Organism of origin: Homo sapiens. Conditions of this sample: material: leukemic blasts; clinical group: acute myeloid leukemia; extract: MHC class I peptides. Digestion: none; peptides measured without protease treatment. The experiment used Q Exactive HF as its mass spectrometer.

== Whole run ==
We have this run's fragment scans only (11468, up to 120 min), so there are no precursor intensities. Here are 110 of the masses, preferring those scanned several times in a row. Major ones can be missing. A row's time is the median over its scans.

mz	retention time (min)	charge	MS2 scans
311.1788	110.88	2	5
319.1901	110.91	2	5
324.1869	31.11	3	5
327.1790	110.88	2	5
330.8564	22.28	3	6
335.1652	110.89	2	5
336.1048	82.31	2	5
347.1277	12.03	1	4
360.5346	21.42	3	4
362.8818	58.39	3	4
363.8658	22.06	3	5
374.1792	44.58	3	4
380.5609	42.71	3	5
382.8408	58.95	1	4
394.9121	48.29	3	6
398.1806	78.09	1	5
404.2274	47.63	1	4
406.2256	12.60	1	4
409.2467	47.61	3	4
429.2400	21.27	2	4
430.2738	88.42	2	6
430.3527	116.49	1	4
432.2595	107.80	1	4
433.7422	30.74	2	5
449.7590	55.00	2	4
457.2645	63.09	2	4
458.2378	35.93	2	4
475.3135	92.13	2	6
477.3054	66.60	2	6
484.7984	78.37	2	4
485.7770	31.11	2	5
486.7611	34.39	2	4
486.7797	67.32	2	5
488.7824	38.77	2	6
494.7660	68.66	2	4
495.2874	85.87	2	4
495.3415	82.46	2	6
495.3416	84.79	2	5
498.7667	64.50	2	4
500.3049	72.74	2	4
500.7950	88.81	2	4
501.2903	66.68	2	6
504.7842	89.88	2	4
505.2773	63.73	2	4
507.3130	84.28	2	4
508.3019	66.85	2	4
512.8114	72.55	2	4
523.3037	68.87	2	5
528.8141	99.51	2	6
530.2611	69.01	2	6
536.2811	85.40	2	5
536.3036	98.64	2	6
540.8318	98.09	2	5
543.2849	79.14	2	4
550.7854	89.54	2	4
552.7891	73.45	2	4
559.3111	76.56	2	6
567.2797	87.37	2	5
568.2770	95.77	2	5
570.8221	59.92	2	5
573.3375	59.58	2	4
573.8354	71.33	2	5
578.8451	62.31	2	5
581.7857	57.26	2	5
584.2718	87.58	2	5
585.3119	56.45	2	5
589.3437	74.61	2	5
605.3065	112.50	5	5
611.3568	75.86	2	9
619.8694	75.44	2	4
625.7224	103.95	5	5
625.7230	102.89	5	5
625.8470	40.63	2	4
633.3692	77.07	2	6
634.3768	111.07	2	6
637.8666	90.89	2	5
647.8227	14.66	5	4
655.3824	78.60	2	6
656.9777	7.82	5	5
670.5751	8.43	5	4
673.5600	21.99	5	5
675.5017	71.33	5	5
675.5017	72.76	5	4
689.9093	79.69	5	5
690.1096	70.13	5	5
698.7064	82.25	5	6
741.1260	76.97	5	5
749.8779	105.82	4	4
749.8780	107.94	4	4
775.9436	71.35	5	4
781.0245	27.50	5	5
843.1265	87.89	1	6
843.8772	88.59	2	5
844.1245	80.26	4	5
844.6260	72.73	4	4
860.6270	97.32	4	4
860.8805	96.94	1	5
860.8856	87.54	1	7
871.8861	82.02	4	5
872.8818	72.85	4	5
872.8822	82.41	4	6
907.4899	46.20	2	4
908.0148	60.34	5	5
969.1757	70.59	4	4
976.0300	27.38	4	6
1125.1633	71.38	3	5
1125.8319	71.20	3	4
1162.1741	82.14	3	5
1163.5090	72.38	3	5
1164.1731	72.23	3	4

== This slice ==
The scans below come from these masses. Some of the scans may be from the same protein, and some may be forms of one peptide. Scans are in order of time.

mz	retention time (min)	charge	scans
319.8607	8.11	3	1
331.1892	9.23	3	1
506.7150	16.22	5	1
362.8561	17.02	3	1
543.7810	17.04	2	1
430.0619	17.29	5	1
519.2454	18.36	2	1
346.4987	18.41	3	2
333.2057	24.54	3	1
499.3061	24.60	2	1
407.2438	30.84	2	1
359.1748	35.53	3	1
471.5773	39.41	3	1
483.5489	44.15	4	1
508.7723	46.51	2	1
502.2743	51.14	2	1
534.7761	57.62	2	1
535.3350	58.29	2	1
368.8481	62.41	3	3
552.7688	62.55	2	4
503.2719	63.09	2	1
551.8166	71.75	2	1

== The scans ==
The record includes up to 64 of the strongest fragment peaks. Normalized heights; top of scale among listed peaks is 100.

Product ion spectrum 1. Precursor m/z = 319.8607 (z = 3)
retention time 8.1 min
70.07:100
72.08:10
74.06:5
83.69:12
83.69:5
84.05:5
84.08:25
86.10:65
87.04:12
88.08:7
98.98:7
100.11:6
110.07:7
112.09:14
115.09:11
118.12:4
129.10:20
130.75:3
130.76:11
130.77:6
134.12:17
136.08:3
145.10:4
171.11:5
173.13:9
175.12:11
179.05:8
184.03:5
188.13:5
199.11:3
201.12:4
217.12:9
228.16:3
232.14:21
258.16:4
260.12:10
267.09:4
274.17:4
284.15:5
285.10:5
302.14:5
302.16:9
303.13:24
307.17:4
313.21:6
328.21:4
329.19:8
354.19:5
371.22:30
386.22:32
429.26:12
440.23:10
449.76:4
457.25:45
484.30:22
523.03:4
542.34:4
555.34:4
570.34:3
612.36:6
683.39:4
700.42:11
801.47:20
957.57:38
Identified fragments:
  175.12 y1
  232.14 y2
  700.42 y7
  801.47 y8
  258.16 b2
  329.19 b3
  386.22 b4
  457.25 b5
  570.34 b6
  371.22 y3-NH3
  484.30 y4-NH3
  555.34 y5-NH3
  612.36 y6-NH3
  683.39 y7-NH3
  440.23 b5-NH3
  429.26 a5
  542.34 a6
  957.57 p
  74.06 T immonium
  86.10 L/I immonium
  112.09 R-NH3 immonium
What it could be:
  RTAGAIRGR [0.99]
From: Catenin alpha-1 (CTNNA1, P35221) (or a close relative)

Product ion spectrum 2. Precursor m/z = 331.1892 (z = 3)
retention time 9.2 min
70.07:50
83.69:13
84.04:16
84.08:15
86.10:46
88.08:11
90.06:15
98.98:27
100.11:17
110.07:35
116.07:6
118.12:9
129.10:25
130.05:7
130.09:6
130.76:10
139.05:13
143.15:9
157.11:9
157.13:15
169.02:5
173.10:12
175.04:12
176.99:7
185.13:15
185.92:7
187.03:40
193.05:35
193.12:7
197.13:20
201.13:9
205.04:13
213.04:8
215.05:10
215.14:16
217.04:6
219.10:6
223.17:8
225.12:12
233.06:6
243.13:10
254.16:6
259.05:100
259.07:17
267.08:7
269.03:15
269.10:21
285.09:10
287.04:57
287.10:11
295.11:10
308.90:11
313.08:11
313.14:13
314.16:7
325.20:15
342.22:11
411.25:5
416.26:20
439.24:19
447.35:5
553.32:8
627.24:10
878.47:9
Identified fragments:
  416.26 y3
  553.32 y4
  254.16 b2
  325.20 b3
  439.24 b4
  243.13 y2-NH3
  411.25 a4
  70.07 P immonium
  84.04 Q-NH3 immonium
  86.10 L/I immonium
  110.07 H immonium
What it could be:
  RPANHRQL [0.99]
From: 26S proteasome non-ATPase regulatory subunit 13 (PSMD13, Q9UNM6)

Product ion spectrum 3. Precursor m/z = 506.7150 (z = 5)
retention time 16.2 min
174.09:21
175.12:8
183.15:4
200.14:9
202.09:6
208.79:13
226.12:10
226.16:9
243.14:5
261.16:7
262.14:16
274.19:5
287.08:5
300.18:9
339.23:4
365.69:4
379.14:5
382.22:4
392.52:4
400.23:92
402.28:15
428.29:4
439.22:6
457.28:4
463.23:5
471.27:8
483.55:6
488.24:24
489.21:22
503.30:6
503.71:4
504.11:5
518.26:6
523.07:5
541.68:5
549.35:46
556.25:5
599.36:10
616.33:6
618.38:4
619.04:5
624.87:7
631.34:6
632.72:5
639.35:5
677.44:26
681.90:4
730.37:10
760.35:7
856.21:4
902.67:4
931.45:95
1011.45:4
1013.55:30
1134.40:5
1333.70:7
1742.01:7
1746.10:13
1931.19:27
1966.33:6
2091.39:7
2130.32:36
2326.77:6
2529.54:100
Identified fragments:
  175.12 y1
  274.19 y2
  402.28 y3
  549.35 y4
  677.44 y5
  339.23 y5^2+
  503.30 y8^2+
  1931.19 y16
  2130.32 y18
  400.23 b3
  471.27 b4
  599.36 b5
  300.18 b5^2+
  457.28 b8^2+
  428.29 b11^3+
  618.38 b16^3+
  382.22 b3-H2O
  2529.54 p
What it could be:
  RKDAKSVKIKKNKDNVKFKVR [0.99]
From: Large ribosomal subunit protein eL38 (RPL38, P63173)

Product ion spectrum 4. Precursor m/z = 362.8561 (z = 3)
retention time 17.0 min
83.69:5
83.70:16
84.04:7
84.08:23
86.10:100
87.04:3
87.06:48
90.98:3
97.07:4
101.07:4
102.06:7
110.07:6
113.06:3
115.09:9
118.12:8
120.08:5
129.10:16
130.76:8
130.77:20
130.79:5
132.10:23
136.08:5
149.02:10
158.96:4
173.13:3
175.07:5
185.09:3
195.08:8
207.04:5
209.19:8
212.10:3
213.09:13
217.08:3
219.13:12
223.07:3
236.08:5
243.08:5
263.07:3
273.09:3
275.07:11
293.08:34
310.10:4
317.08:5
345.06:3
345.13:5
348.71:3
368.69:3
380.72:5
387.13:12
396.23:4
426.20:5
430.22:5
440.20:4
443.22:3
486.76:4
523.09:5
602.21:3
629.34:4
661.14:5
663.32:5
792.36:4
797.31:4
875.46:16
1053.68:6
Identified fragments:
  132.10 y1
  219.13 y2
  380.72 y6^2+
  875.46 y7
  486.76 y8^2+
  212.10 b2
  195.08 b2-NH3
  310.10 b3-NH3
  426.20 b7-NH3^2+
  87.06 a1
  84.04 E-H2O immonium
  84.08 K-NH3 immonium
  86.10 L/I immonium
  101.07 Q immonium
  102.06 E immonium
What it could be:
  NPDQRKESL [0.99]
From: F-box only protein 34 (FBXO34, Q9NWN3)

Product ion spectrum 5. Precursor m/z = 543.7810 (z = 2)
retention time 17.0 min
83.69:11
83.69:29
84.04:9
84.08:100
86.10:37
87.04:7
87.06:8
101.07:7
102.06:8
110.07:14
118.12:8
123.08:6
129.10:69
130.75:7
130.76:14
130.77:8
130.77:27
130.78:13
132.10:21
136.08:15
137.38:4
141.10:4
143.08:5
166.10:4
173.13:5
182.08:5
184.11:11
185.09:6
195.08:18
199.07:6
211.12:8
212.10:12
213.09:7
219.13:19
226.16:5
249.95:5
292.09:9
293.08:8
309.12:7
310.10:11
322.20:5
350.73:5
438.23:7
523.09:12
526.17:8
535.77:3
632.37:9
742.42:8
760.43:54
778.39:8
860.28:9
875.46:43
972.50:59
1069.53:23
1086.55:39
The same neutral mass as scan 4, at another charge and at about the same time. The peaks in common include scan 4's b2, y1, y2 and y7.
Identified fragments:
  132.10 y1
  219.13 y2
  632.37 y5
  760.43 y6
  875.46 y7
  438.23 y7^2+
  212.10 b2
  742.42 y6-H2O
  195.08 b2-NH3
  309.12 b3-H2O
  310.10 b3-NH3
  87.06 a1
  184.11 a2
  1086.55 p
  84.04 E-H2O immonium
  84.08 K-NH3 immonium
  86.10 L/I immonium
  101.07 Q immonium
  102.06 E immonium
What it could be:
  NPDQRKESL [0.99]
From: F-box only protein 34 (FBXO34, Q9NWN3)

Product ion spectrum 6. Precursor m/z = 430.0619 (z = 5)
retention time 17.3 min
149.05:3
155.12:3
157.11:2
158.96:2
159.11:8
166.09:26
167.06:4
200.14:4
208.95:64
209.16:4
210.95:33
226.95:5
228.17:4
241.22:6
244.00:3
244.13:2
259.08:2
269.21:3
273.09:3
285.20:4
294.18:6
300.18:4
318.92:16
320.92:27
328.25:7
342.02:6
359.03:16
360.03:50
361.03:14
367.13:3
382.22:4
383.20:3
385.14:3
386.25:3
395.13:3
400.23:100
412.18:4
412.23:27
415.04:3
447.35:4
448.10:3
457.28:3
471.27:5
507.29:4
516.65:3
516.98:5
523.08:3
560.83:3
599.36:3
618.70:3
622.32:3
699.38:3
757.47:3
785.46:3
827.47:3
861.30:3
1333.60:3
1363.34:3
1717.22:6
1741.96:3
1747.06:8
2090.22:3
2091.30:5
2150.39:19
Against scan 3, the neutral mass is about 383.27 Da lighter. The peaks in common include that scan's b3, b4, b5, b5^2+ and b8^2+. Shifted by that mass: scan 3's y4 to 166.09 (y1 here), y5 to 294.18 (y2 here), y18 to 1747.06 (y15 here).
Identified fragments:
  166.09 y1
  294.18 y2
  507.29 y4
  622.32 y5
  560.83 y9^2+
  516.65 y13^3+
  1747.06 y15
  285.20 b2
  400.23 b3
  471.27 b4
  599.36 b5
  300.18 b5^2+
  785.46 b7
  457.28 b8^2+
  382.22 b3-H2O
  383.20 b3-NH3
  757.47 a7
  516.98 y13^3+ M+1
What it could be:
  RKDAKSVKIKKNKDNVKF [0.99]
From: Large ribosomal subunit protein eL38 (RPL38, P63173)

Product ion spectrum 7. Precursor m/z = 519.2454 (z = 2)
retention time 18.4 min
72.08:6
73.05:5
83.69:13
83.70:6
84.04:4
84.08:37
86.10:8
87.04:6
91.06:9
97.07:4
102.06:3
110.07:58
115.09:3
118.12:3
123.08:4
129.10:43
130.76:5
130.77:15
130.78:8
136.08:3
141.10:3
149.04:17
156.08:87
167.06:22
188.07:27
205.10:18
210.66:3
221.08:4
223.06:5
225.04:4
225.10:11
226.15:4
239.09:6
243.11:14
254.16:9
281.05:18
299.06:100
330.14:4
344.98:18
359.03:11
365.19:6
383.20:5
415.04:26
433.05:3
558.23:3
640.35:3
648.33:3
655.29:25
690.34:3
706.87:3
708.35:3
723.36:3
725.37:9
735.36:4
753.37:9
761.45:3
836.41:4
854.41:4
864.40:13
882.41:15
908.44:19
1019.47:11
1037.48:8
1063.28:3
Identified fragments:
  156.08 y1
  243.11 y2
  330.14 y3
  558.23 y5
  655.29 y6
  908.44 y8
  383.20 b3
  708.35 b6
  882.41 b8
  225.10 y2-H2O
  365.19 b3-H2O
  690.34 b6-H2O
  864.40 b8-H2O
  102.06 a1
  854.41 a8
  1037.48 p
  84.04 E-H2O immonium
  110.07 H immonium
What it could be:
  EPRPPMSSH [0.99]
From: CCAAT/enhancer-binding protein alpha (CEBPA, P49715)

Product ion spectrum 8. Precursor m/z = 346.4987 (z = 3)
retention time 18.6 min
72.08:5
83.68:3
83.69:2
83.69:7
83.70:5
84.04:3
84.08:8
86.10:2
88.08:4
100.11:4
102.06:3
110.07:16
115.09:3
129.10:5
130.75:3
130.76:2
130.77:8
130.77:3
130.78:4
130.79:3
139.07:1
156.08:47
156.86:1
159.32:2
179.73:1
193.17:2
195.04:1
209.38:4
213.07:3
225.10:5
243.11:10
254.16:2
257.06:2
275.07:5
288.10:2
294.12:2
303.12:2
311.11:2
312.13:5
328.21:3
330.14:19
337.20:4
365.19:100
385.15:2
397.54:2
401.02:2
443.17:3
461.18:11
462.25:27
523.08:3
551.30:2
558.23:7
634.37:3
Same neutral mass as scan 7, in a different charge state and at about the same time. The peaks in common include scan 7's y1, y2, y3 and y5.
Identified fragments:
  156.08 y1
  243.11 y2
  330.14 y3
  461.18 y4
  558.23 y5
  225.10 y2-H2O
  312.13 y3-H2O
  443.17 y4-H2O
  365.19 b3-H2O
  462.25 b4-H2O
  102.06 a1
  254.16 internal PR
  84.04 E-H2O immonium
  110.07 H immonium
What it could be:
  EPRPPMSSH [0.99]
From: CCAAT/enhancer-binding protein alpha (CEBPA, P49715)

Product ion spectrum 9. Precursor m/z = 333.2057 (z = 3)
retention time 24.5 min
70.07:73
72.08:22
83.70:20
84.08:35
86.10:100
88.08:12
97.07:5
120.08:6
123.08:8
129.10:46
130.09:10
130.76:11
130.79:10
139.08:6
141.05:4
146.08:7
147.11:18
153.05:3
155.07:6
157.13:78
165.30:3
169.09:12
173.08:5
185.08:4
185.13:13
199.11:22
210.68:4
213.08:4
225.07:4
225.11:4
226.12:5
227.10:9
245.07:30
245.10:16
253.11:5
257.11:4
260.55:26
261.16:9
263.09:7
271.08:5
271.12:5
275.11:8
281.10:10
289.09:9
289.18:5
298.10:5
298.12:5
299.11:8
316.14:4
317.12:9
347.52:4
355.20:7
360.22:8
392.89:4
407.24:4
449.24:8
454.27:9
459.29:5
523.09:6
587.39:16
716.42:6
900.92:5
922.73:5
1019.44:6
Identified fragments:
  147.11 y1
  261.16 y2
  360.22 y3
  459.29 y4
  587.39 y5
  716.42 y6
  407.24 y7^2+
  185.13 b2
  129.10 y1-H2O
  130.09 y1-NH3
  157.13 a2
  199.11 internal PE-CO
  227.10 internal PE
  355.20 internal PEK
  454.27 internal PEKV
  70.07 P immonium
  72.08 V immonium
  84.08 K-NH3 immonium
  86.10 L/I immonium
What it could be:
  ALPEKVVNK [0.99]
From: AT-rich interactive domain-containing protein 4B (ARID4B, Q4LE39)

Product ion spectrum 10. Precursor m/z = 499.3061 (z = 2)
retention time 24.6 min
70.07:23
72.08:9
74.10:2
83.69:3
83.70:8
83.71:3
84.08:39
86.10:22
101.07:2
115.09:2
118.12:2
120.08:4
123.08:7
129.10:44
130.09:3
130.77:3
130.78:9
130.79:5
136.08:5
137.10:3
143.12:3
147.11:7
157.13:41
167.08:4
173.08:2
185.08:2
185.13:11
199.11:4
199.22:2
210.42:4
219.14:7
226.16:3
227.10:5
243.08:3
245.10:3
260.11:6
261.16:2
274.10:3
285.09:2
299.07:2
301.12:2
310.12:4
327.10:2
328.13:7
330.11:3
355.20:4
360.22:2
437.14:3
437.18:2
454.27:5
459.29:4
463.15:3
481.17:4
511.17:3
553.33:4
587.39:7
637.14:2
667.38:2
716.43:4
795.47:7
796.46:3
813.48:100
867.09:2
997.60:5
The same neutral mass as scan 9, in a different charge state and at about the same time. Recurring here: scan 9's b2, y1, y2, y3, y4, y5 and y6.
Identified fragments:
  147.11 y1
  261.16 y2
  360.22 y3
  459.29 y4
  587.39 y5
  716.43 y6
  813.48 y7
  185.13 b2
  129.10 y1-H2O
  130.09 y1-NH3
  795.47 y7-H2O
  796.46 y7-NH3
  157.13 a2
  997.60 p
  199.11 internal PE-CO
  227.10 internal PE
  355.20 internal PEK
  454.27 internal PEKV
  553.33 internal PEKVV
  667.38 internal PEKVVN
  70.07 P immonium
  72.08 V immonium
  84.08 K-NH3 immonium
  86.10 L/I immonium
What it could be:
  ALPEKVVNK [0.99]
From: AT-rich interactive domain-containing protein 4B (ARID4B, Q4LE39)

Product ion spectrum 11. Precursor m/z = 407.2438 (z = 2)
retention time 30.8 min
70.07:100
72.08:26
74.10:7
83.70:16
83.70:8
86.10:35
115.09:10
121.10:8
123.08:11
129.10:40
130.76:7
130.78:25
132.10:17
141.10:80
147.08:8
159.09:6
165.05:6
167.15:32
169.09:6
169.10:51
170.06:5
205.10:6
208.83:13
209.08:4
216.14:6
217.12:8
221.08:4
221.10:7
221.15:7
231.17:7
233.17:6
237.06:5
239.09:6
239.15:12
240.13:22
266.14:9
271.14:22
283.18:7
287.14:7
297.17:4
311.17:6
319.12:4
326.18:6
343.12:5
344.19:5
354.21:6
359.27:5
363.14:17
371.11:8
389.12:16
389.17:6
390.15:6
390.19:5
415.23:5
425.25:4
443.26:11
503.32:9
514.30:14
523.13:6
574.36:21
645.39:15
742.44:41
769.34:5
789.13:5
Identified fragments:
  132.10 y1
  231.17 y2
  359.27 y3
  503.32 y5
  574.36 y6
  645.39 y7
  742.44 y8
  169.10 b2
  240.13 b3
  311.17 b4
  141.10 a2
  283.18 a4
  216.14 internal SK
  287.14 internal AAGS
  344.19 internal AGSK
  70.07 P immonium
  72.08 V immonium
  86.10 L/I immonium
What it could be:
  APAAGSKVL [0.99]
From: Inner nuclear membrane protein Man1 (LEMD3, Q9Y2U8)

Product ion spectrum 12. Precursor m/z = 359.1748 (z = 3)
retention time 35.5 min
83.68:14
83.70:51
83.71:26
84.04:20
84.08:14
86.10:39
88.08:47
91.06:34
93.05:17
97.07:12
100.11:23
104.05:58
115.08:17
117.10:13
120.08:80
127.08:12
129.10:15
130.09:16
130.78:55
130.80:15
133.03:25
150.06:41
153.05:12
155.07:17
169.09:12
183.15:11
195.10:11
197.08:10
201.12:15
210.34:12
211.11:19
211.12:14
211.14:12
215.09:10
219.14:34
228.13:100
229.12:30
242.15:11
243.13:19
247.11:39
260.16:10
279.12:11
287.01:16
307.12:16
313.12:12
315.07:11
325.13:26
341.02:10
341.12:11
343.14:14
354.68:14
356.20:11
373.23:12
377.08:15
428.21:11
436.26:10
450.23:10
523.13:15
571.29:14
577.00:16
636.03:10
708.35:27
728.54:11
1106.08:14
Identified fragments:
  150.06 y1
  356.20 b3
  571.29 b5
  708.35 b6
  354.68 b6^2+
  428.21 b7^2+
  211.12 b2-NH3
  84.04 Q-NH3 immonium
  104.05 M immonium
  120.08 F immonium
What it could be:
  ARQQSHFAM [0.99]
From: Poly(rC)-binding protein 1 (PCBP1, Q15365)

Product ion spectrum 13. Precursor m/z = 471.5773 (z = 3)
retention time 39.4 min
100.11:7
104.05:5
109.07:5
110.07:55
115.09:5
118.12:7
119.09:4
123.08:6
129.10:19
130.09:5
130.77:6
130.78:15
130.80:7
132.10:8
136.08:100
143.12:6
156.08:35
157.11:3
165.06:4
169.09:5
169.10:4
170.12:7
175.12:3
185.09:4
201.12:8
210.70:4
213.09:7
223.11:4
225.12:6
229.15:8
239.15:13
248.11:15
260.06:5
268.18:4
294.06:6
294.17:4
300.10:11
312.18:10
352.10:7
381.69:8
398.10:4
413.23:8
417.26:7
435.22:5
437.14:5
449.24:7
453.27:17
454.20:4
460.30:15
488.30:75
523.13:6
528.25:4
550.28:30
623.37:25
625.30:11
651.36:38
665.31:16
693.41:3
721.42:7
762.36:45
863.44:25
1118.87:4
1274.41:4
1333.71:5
Identified fragments:
  156.08 y1
  312.18 y2
  449.24 y3
  225.12 y3^2+
  550.28 y4
  665.31 y5
  762.36 y6
  381.69 y6^2+
  417.26 b3
  488.30 b4
  651.36 b5
  863.44 b7
  294.17 y2-H2O
  460.30 a4
  623.37 a5
  185.09 internal PD-CO
  213.09 internal PD
  110.07 H immonium
  136.08 Y immonium
What it could be:
  RLFAYPDTHRH [0.99]
From: Catalase (CAT, P04040)

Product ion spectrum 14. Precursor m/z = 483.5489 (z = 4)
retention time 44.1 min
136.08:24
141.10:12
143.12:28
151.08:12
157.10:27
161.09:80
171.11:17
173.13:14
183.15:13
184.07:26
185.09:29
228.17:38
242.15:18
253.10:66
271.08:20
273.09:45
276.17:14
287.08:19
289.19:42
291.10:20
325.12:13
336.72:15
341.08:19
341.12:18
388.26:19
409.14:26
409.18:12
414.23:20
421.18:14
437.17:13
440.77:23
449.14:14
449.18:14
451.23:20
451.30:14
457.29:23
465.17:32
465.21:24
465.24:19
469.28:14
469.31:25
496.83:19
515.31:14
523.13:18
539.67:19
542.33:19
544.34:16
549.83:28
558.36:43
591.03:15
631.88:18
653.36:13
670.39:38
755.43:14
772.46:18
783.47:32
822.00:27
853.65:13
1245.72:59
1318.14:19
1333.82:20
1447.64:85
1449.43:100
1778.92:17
Identified fragments:
  161.09 y2
  289.19 y3
  388.26 y4
  558.36 y6
  544.34 b4
  336.72 b5^2+
  457.29 b7^2+
  549.83 b9^2+
  1245.72 b10
  772.46 b13^2+
  515.31 b13^3+
  822.00 b14^2+
  591.03 b15^3+
What it could be:
  RKKMKLQGQFKGLVKAA [0.99]
From: RRP12-like protein (RRP12, Q5JTH9)
Another precursor seems to contribute: SPIQKPQGL (2+), giving b2 185.09, y4 414.23, y5 542.33, y6 670.39, y7 783.47

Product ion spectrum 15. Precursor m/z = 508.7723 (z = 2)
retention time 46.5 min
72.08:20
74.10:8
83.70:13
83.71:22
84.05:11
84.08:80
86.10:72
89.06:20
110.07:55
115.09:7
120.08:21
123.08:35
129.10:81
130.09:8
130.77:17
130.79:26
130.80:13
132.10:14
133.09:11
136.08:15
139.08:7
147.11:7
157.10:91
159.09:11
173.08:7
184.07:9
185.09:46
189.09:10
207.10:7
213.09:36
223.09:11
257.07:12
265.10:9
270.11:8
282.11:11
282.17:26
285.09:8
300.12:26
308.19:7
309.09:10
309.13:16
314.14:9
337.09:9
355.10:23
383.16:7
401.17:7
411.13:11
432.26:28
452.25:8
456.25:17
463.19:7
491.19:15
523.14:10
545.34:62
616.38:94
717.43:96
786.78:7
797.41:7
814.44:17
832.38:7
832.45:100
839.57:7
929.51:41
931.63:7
Identified fragments:
  132.10 y1
  432.26 y4
  545.34 y5
  616.38 y6
  717.43 y7
  832.45 y8
  929.51 y9
  185.09 b2
  300.12 b3
  401.17 b4
  814.44 y8-H2O
  456.25 y9-H2O^2+
  282.11 b3-H2O
  383.16 b4-H2O
  157.10 a2
  213.09 internal PD
  314.14 internal PDT
  86.10 L/I immonium
What it could be:
  SPDTAIRSGL [0.99]
From: Sister chromatid cohesion protein PDS5 homolog A (PDS5A, Q29RF7)

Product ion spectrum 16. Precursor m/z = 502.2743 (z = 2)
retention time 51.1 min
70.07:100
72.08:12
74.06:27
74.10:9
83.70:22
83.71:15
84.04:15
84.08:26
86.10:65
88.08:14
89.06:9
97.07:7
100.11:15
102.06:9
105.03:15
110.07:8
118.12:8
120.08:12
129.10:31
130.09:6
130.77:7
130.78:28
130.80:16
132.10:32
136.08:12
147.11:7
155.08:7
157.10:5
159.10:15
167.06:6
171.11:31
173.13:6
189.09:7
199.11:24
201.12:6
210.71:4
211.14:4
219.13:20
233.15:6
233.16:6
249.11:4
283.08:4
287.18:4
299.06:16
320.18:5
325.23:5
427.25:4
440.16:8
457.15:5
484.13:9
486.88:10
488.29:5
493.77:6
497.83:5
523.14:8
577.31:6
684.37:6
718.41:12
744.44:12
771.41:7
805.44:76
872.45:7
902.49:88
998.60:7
Identified fragments:
  132.10 y1
  219.13 y2
  320.18 y3
  718.41 y6
  805.44 y7
  902.49 y8
  199.11 b2
  684.37 b6
  872.45 b8
  201.12 y2-H2O
  74.06 a1
  171.11 a2
  189.09 internal TS
  70.07 P immonium
  84.04 E-H2O immonium
  86.10 L/I immonium
  102.06 E immonium
What it could be:
  TPSERITSL [0.99]
From: Vacuolar protein sorting-associated protein 18 homolog (VPS18, Q9P253)

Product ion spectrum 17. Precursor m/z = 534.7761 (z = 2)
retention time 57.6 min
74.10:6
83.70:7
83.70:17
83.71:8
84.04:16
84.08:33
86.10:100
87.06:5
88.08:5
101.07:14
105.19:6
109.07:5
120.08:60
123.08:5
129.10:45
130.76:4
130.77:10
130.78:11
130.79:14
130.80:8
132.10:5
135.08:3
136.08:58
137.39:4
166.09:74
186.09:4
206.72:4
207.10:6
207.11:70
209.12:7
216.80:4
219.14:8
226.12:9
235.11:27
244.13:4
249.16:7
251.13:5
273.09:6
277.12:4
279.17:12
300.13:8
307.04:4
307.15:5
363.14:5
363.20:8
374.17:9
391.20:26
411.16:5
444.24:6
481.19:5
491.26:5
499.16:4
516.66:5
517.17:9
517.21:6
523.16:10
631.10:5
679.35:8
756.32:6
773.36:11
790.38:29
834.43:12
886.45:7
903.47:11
Identified fragments:
  166.09 y1
  279.17 y2
  363.20 b3
  491.26 b4
  790.38 b7
  903.47 b8
  773.36 b7-NH3
  886.45 b8-NH3
  186.09 internal GQ
  207.11 internal YA-CO
  235.11 internal YA
  300.13 internal QNG
  84.04 Q-NH3 immonium
  84.08 K-NH3 immonium
  86.10 L/I immonium
  87.06 N immonium
  101.07 Q immonium
  120.08 F immonium
  136.08 Y immonium
What it could be:
  KYAQNGQLF [0.95]
From: Probable helicase with zinc finger domain (HELZ, P42694)

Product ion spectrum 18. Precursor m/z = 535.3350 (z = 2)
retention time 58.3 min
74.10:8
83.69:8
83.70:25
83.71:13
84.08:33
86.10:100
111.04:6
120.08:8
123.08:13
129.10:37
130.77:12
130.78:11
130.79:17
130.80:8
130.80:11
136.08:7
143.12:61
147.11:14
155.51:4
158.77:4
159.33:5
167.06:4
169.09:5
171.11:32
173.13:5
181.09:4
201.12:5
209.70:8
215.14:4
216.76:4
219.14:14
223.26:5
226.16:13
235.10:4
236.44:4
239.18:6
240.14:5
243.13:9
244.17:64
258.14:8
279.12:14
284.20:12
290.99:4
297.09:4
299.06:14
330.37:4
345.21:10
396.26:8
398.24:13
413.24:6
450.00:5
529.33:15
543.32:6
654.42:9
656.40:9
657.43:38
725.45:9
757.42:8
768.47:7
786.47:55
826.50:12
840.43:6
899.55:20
Identified fragments:
  147.11 y1
  244.17 y2
  345.21 y3
  529.33 y5
  657.43 y6
  786.47 y7
  899.55 y8
  171.11 b2
  284.20 b3
  413.24 b4
  654.42 b6
  725.45 b7
  826.50 b8
  129.10 y1-H2O
  226.16 y2-H2O
  398.24 y4-H2O
  768.47 y7-H2O
  143.12 a2
  215.14 internal LE-CO
  240.14 internal EK-H2O
  243.13 internal LE
  258.14 internal EK
  84.08 K-NH3 immonium
  86.10 L/I immonium
What it could be:
  GLLEKIATPK [0.99]
From: Glutathione S-transferase kappa 1 (GSTK1, Q9Y2Q3)

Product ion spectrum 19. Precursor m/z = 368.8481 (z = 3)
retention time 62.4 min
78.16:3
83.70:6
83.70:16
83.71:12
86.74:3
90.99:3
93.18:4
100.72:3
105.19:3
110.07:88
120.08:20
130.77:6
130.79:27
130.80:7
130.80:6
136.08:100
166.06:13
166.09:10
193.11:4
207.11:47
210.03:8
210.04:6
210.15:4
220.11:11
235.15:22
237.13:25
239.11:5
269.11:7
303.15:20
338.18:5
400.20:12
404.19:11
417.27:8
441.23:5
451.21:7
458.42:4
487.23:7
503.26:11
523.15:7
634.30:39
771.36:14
Identified fragments:
  166.09 y1
  303.15 y2
  404.19 y3
  503.26 y4
  634.30 y5
  771.36 y6
  207.11 a2
  237.13 internal VH
  239.11 internal TH
  269.11 internal HM
  338.18 internal VTH
  400.20 internal YVH
  110.07 H immonium
  120.08 F immonium
  136.08 Y immonium
What it could be:
  AYVHMVTHF [0.99]
From: Bax inhibitor 1 (TMBIM6, P55061)

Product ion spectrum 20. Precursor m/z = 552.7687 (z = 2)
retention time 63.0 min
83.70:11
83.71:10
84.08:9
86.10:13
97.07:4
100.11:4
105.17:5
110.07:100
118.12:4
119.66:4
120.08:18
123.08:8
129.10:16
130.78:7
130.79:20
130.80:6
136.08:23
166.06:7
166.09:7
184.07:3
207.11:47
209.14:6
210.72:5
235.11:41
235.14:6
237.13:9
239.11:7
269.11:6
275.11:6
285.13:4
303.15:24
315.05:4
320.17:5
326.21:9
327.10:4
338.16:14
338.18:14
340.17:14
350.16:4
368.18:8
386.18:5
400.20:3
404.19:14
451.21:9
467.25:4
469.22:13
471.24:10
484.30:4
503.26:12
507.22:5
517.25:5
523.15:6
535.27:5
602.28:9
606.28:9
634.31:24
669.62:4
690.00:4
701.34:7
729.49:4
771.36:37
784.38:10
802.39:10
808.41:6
The same neutral mass as scan 19, at another charge. The peaks in common include that scan's y1, y2, y3, y4, y5 and y6.
Identified fragments:
  166.09 y1
  303.15 y2
  404.19 y3
  503.26 y4
  634.31 y5
  771.36 y6
  386.18 y6^2+
  517.25 y8^2+
  235.11 b2
  471.24 b4
  602.28 b5
  701.34 b6
  802.39 b7
  285.13 y2-H2O
  784.38 b7-H2O
  207.11 a2
  209.14 internal VH-CO
  237.13 internal VH
  239.11 internal TH
  269.11 internal HM
  320.17 internal VTH-H2O
  338.18 internal VTH
  368.18 internal VHM
  400.20 internal YVH
  467.25 internal VHMV
  469.22 internal HMVT
  110.07 H immonium
  120.08 F immonium
  136.08 Y immonium
What it could be:
  AYVHMVTHF [0.99]
From: Bax inhibitor 1 (TMBIM6, P55061)

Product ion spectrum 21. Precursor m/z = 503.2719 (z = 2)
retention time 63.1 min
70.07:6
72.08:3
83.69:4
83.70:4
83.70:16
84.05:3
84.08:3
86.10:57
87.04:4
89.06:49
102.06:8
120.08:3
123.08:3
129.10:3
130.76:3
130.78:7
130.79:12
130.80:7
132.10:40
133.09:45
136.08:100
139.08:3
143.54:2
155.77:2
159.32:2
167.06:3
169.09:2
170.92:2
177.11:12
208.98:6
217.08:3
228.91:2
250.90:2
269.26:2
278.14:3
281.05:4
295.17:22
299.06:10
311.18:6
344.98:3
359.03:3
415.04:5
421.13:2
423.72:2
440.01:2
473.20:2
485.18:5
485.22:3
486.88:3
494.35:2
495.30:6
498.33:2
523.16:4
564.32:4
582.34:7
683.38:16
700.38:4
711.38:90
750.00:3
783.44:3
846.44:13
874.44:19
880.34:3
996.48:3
Identified fragments:
  132.10 y1
  295.17 y2
  311.18 b3
  495.30 b5
  582.34 b6
  711.38 b7
  874.44 b8
  564.32 b6-H2O
  683.38 a7
  846.44 a8
  217.08 internal SE
  70.07 P immonium
  84.05 E-H2O immonium
  86.10 L/I immonium
  102.06 E immonium
  136.08 Y immonium
What it could be:
  GPRLASEYL [0.99]
From: U4/U6.U5 tri-snRNP-associated protein 1 (SART1, O43290)

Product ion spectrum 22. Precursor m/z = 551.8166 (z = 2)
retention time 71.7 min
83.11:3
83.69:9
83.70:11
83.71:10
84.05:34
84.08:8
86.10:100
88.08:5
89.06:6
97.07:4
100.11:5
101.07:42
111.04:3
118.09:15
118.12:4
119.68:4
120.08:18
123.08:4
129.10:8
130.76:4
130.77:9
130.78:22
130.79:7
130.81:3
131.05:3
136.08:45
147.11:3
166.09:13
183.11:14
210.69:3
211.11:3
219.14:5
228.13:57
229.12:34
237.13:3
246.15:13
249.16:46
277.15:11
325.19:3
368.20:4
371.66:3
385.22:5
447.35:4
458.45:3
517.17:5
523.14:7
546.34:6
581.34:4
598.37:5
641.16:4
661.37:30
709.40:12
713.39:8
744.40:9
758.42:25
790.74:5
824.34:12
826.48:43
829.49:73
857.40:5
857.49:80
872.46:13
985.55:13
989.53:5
Identified fragments:
  118.09 y1
  246.15 y2
  713.39 y6
  826.48 y7
  989.53 y8
  277.15 b2
  546.34 b4
  661.37 b5
  758.42 b6
  857.49 b7
  985.55 b8
  228.13 y2-H2O
  229.12 y2-NH3
  249.16 a2
  829.49 a7
  325.19 internal PVQ
  385.22 internal LRD
  84.05 Q-NH3 immonium
  86.10 L/I immonium
  101.07 Q immonium
  136.08 Y immonium
What it could be:
  IYLRDPVQV [0.99]
From: Tripeptidyl-peptidase 2 (TPP2, P29144)

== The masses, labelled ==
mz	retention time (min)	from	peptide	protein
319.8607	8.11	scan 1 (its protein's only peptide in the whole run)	RTAGAIRGR	CTNNA1 (or a close relative) (rests on one peptide)
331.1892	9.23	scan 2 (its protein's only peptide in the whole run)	RPANHRQL	PSMD13 (rests on one peptide)
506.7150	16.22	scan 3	RKDAKSVKIKKNKDNVKFKVR	RPL38
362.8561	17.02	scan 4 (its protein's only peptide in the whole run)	NPDQRKESL	FBXO34 (rests on one peptide)
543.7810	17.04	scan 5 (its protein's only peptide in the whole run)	NPDQRKESL	FBXO34 (rests on one peptide)
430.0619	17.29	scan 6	RKDAKSVKIKKNKDNVKF	RPL38
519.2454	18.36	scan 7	EPRPPMSSH	CEBPA
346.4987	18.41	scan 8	EPRPPMSSH	CEBPA
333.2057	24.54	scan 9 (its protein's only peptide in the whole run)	ALPEKVVNK	ARID4B (rests on one peptide)
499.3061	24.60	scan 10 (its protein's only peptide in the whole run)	ALPEKVVNK	ARID4B (rests on one peptide)
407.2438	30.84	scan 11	APAAGSKVL	LEMD3
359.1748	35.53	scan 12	ARQQSHFAM	PCBP1
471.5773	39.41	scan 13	RLFAYPDTHRH	CAT
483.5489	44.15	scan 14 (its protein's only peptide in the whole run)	RKKMKLQGQFKGLVKAA	RRP12 (rests on one peptide)
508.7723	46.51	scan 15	SPDTAIRSGL	PDS5A
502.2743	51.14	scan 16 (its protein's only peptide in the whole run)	TPSERITSL	VPS18 (rests on one peptide)
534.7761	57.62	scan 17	KYAQNGQLF	HELZ
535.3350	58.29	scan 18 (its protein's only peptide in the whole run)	GLLEKIATPK	GSTK1 (rests on one peptide)
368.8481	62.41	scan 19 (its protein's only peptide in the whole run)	AYVHMVTHF	TMBIM6 (rests on one peptide)
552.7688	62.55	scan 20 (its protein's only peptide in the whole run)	AYVHMVTHF	TMBIM6 (rests on one peptide)
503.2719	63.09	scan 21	GPRLASEYL	SART1
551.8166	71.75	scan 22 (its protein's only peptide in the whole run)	IYLRDPVQV	TPP2 (rests on one peptide)

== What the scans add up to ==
- Scans 3 and 6: 2 peptides of Large ribosomal subunit protein eL38 (RPL38, P63173). These scans cover residues 17-37 of its 70 residues.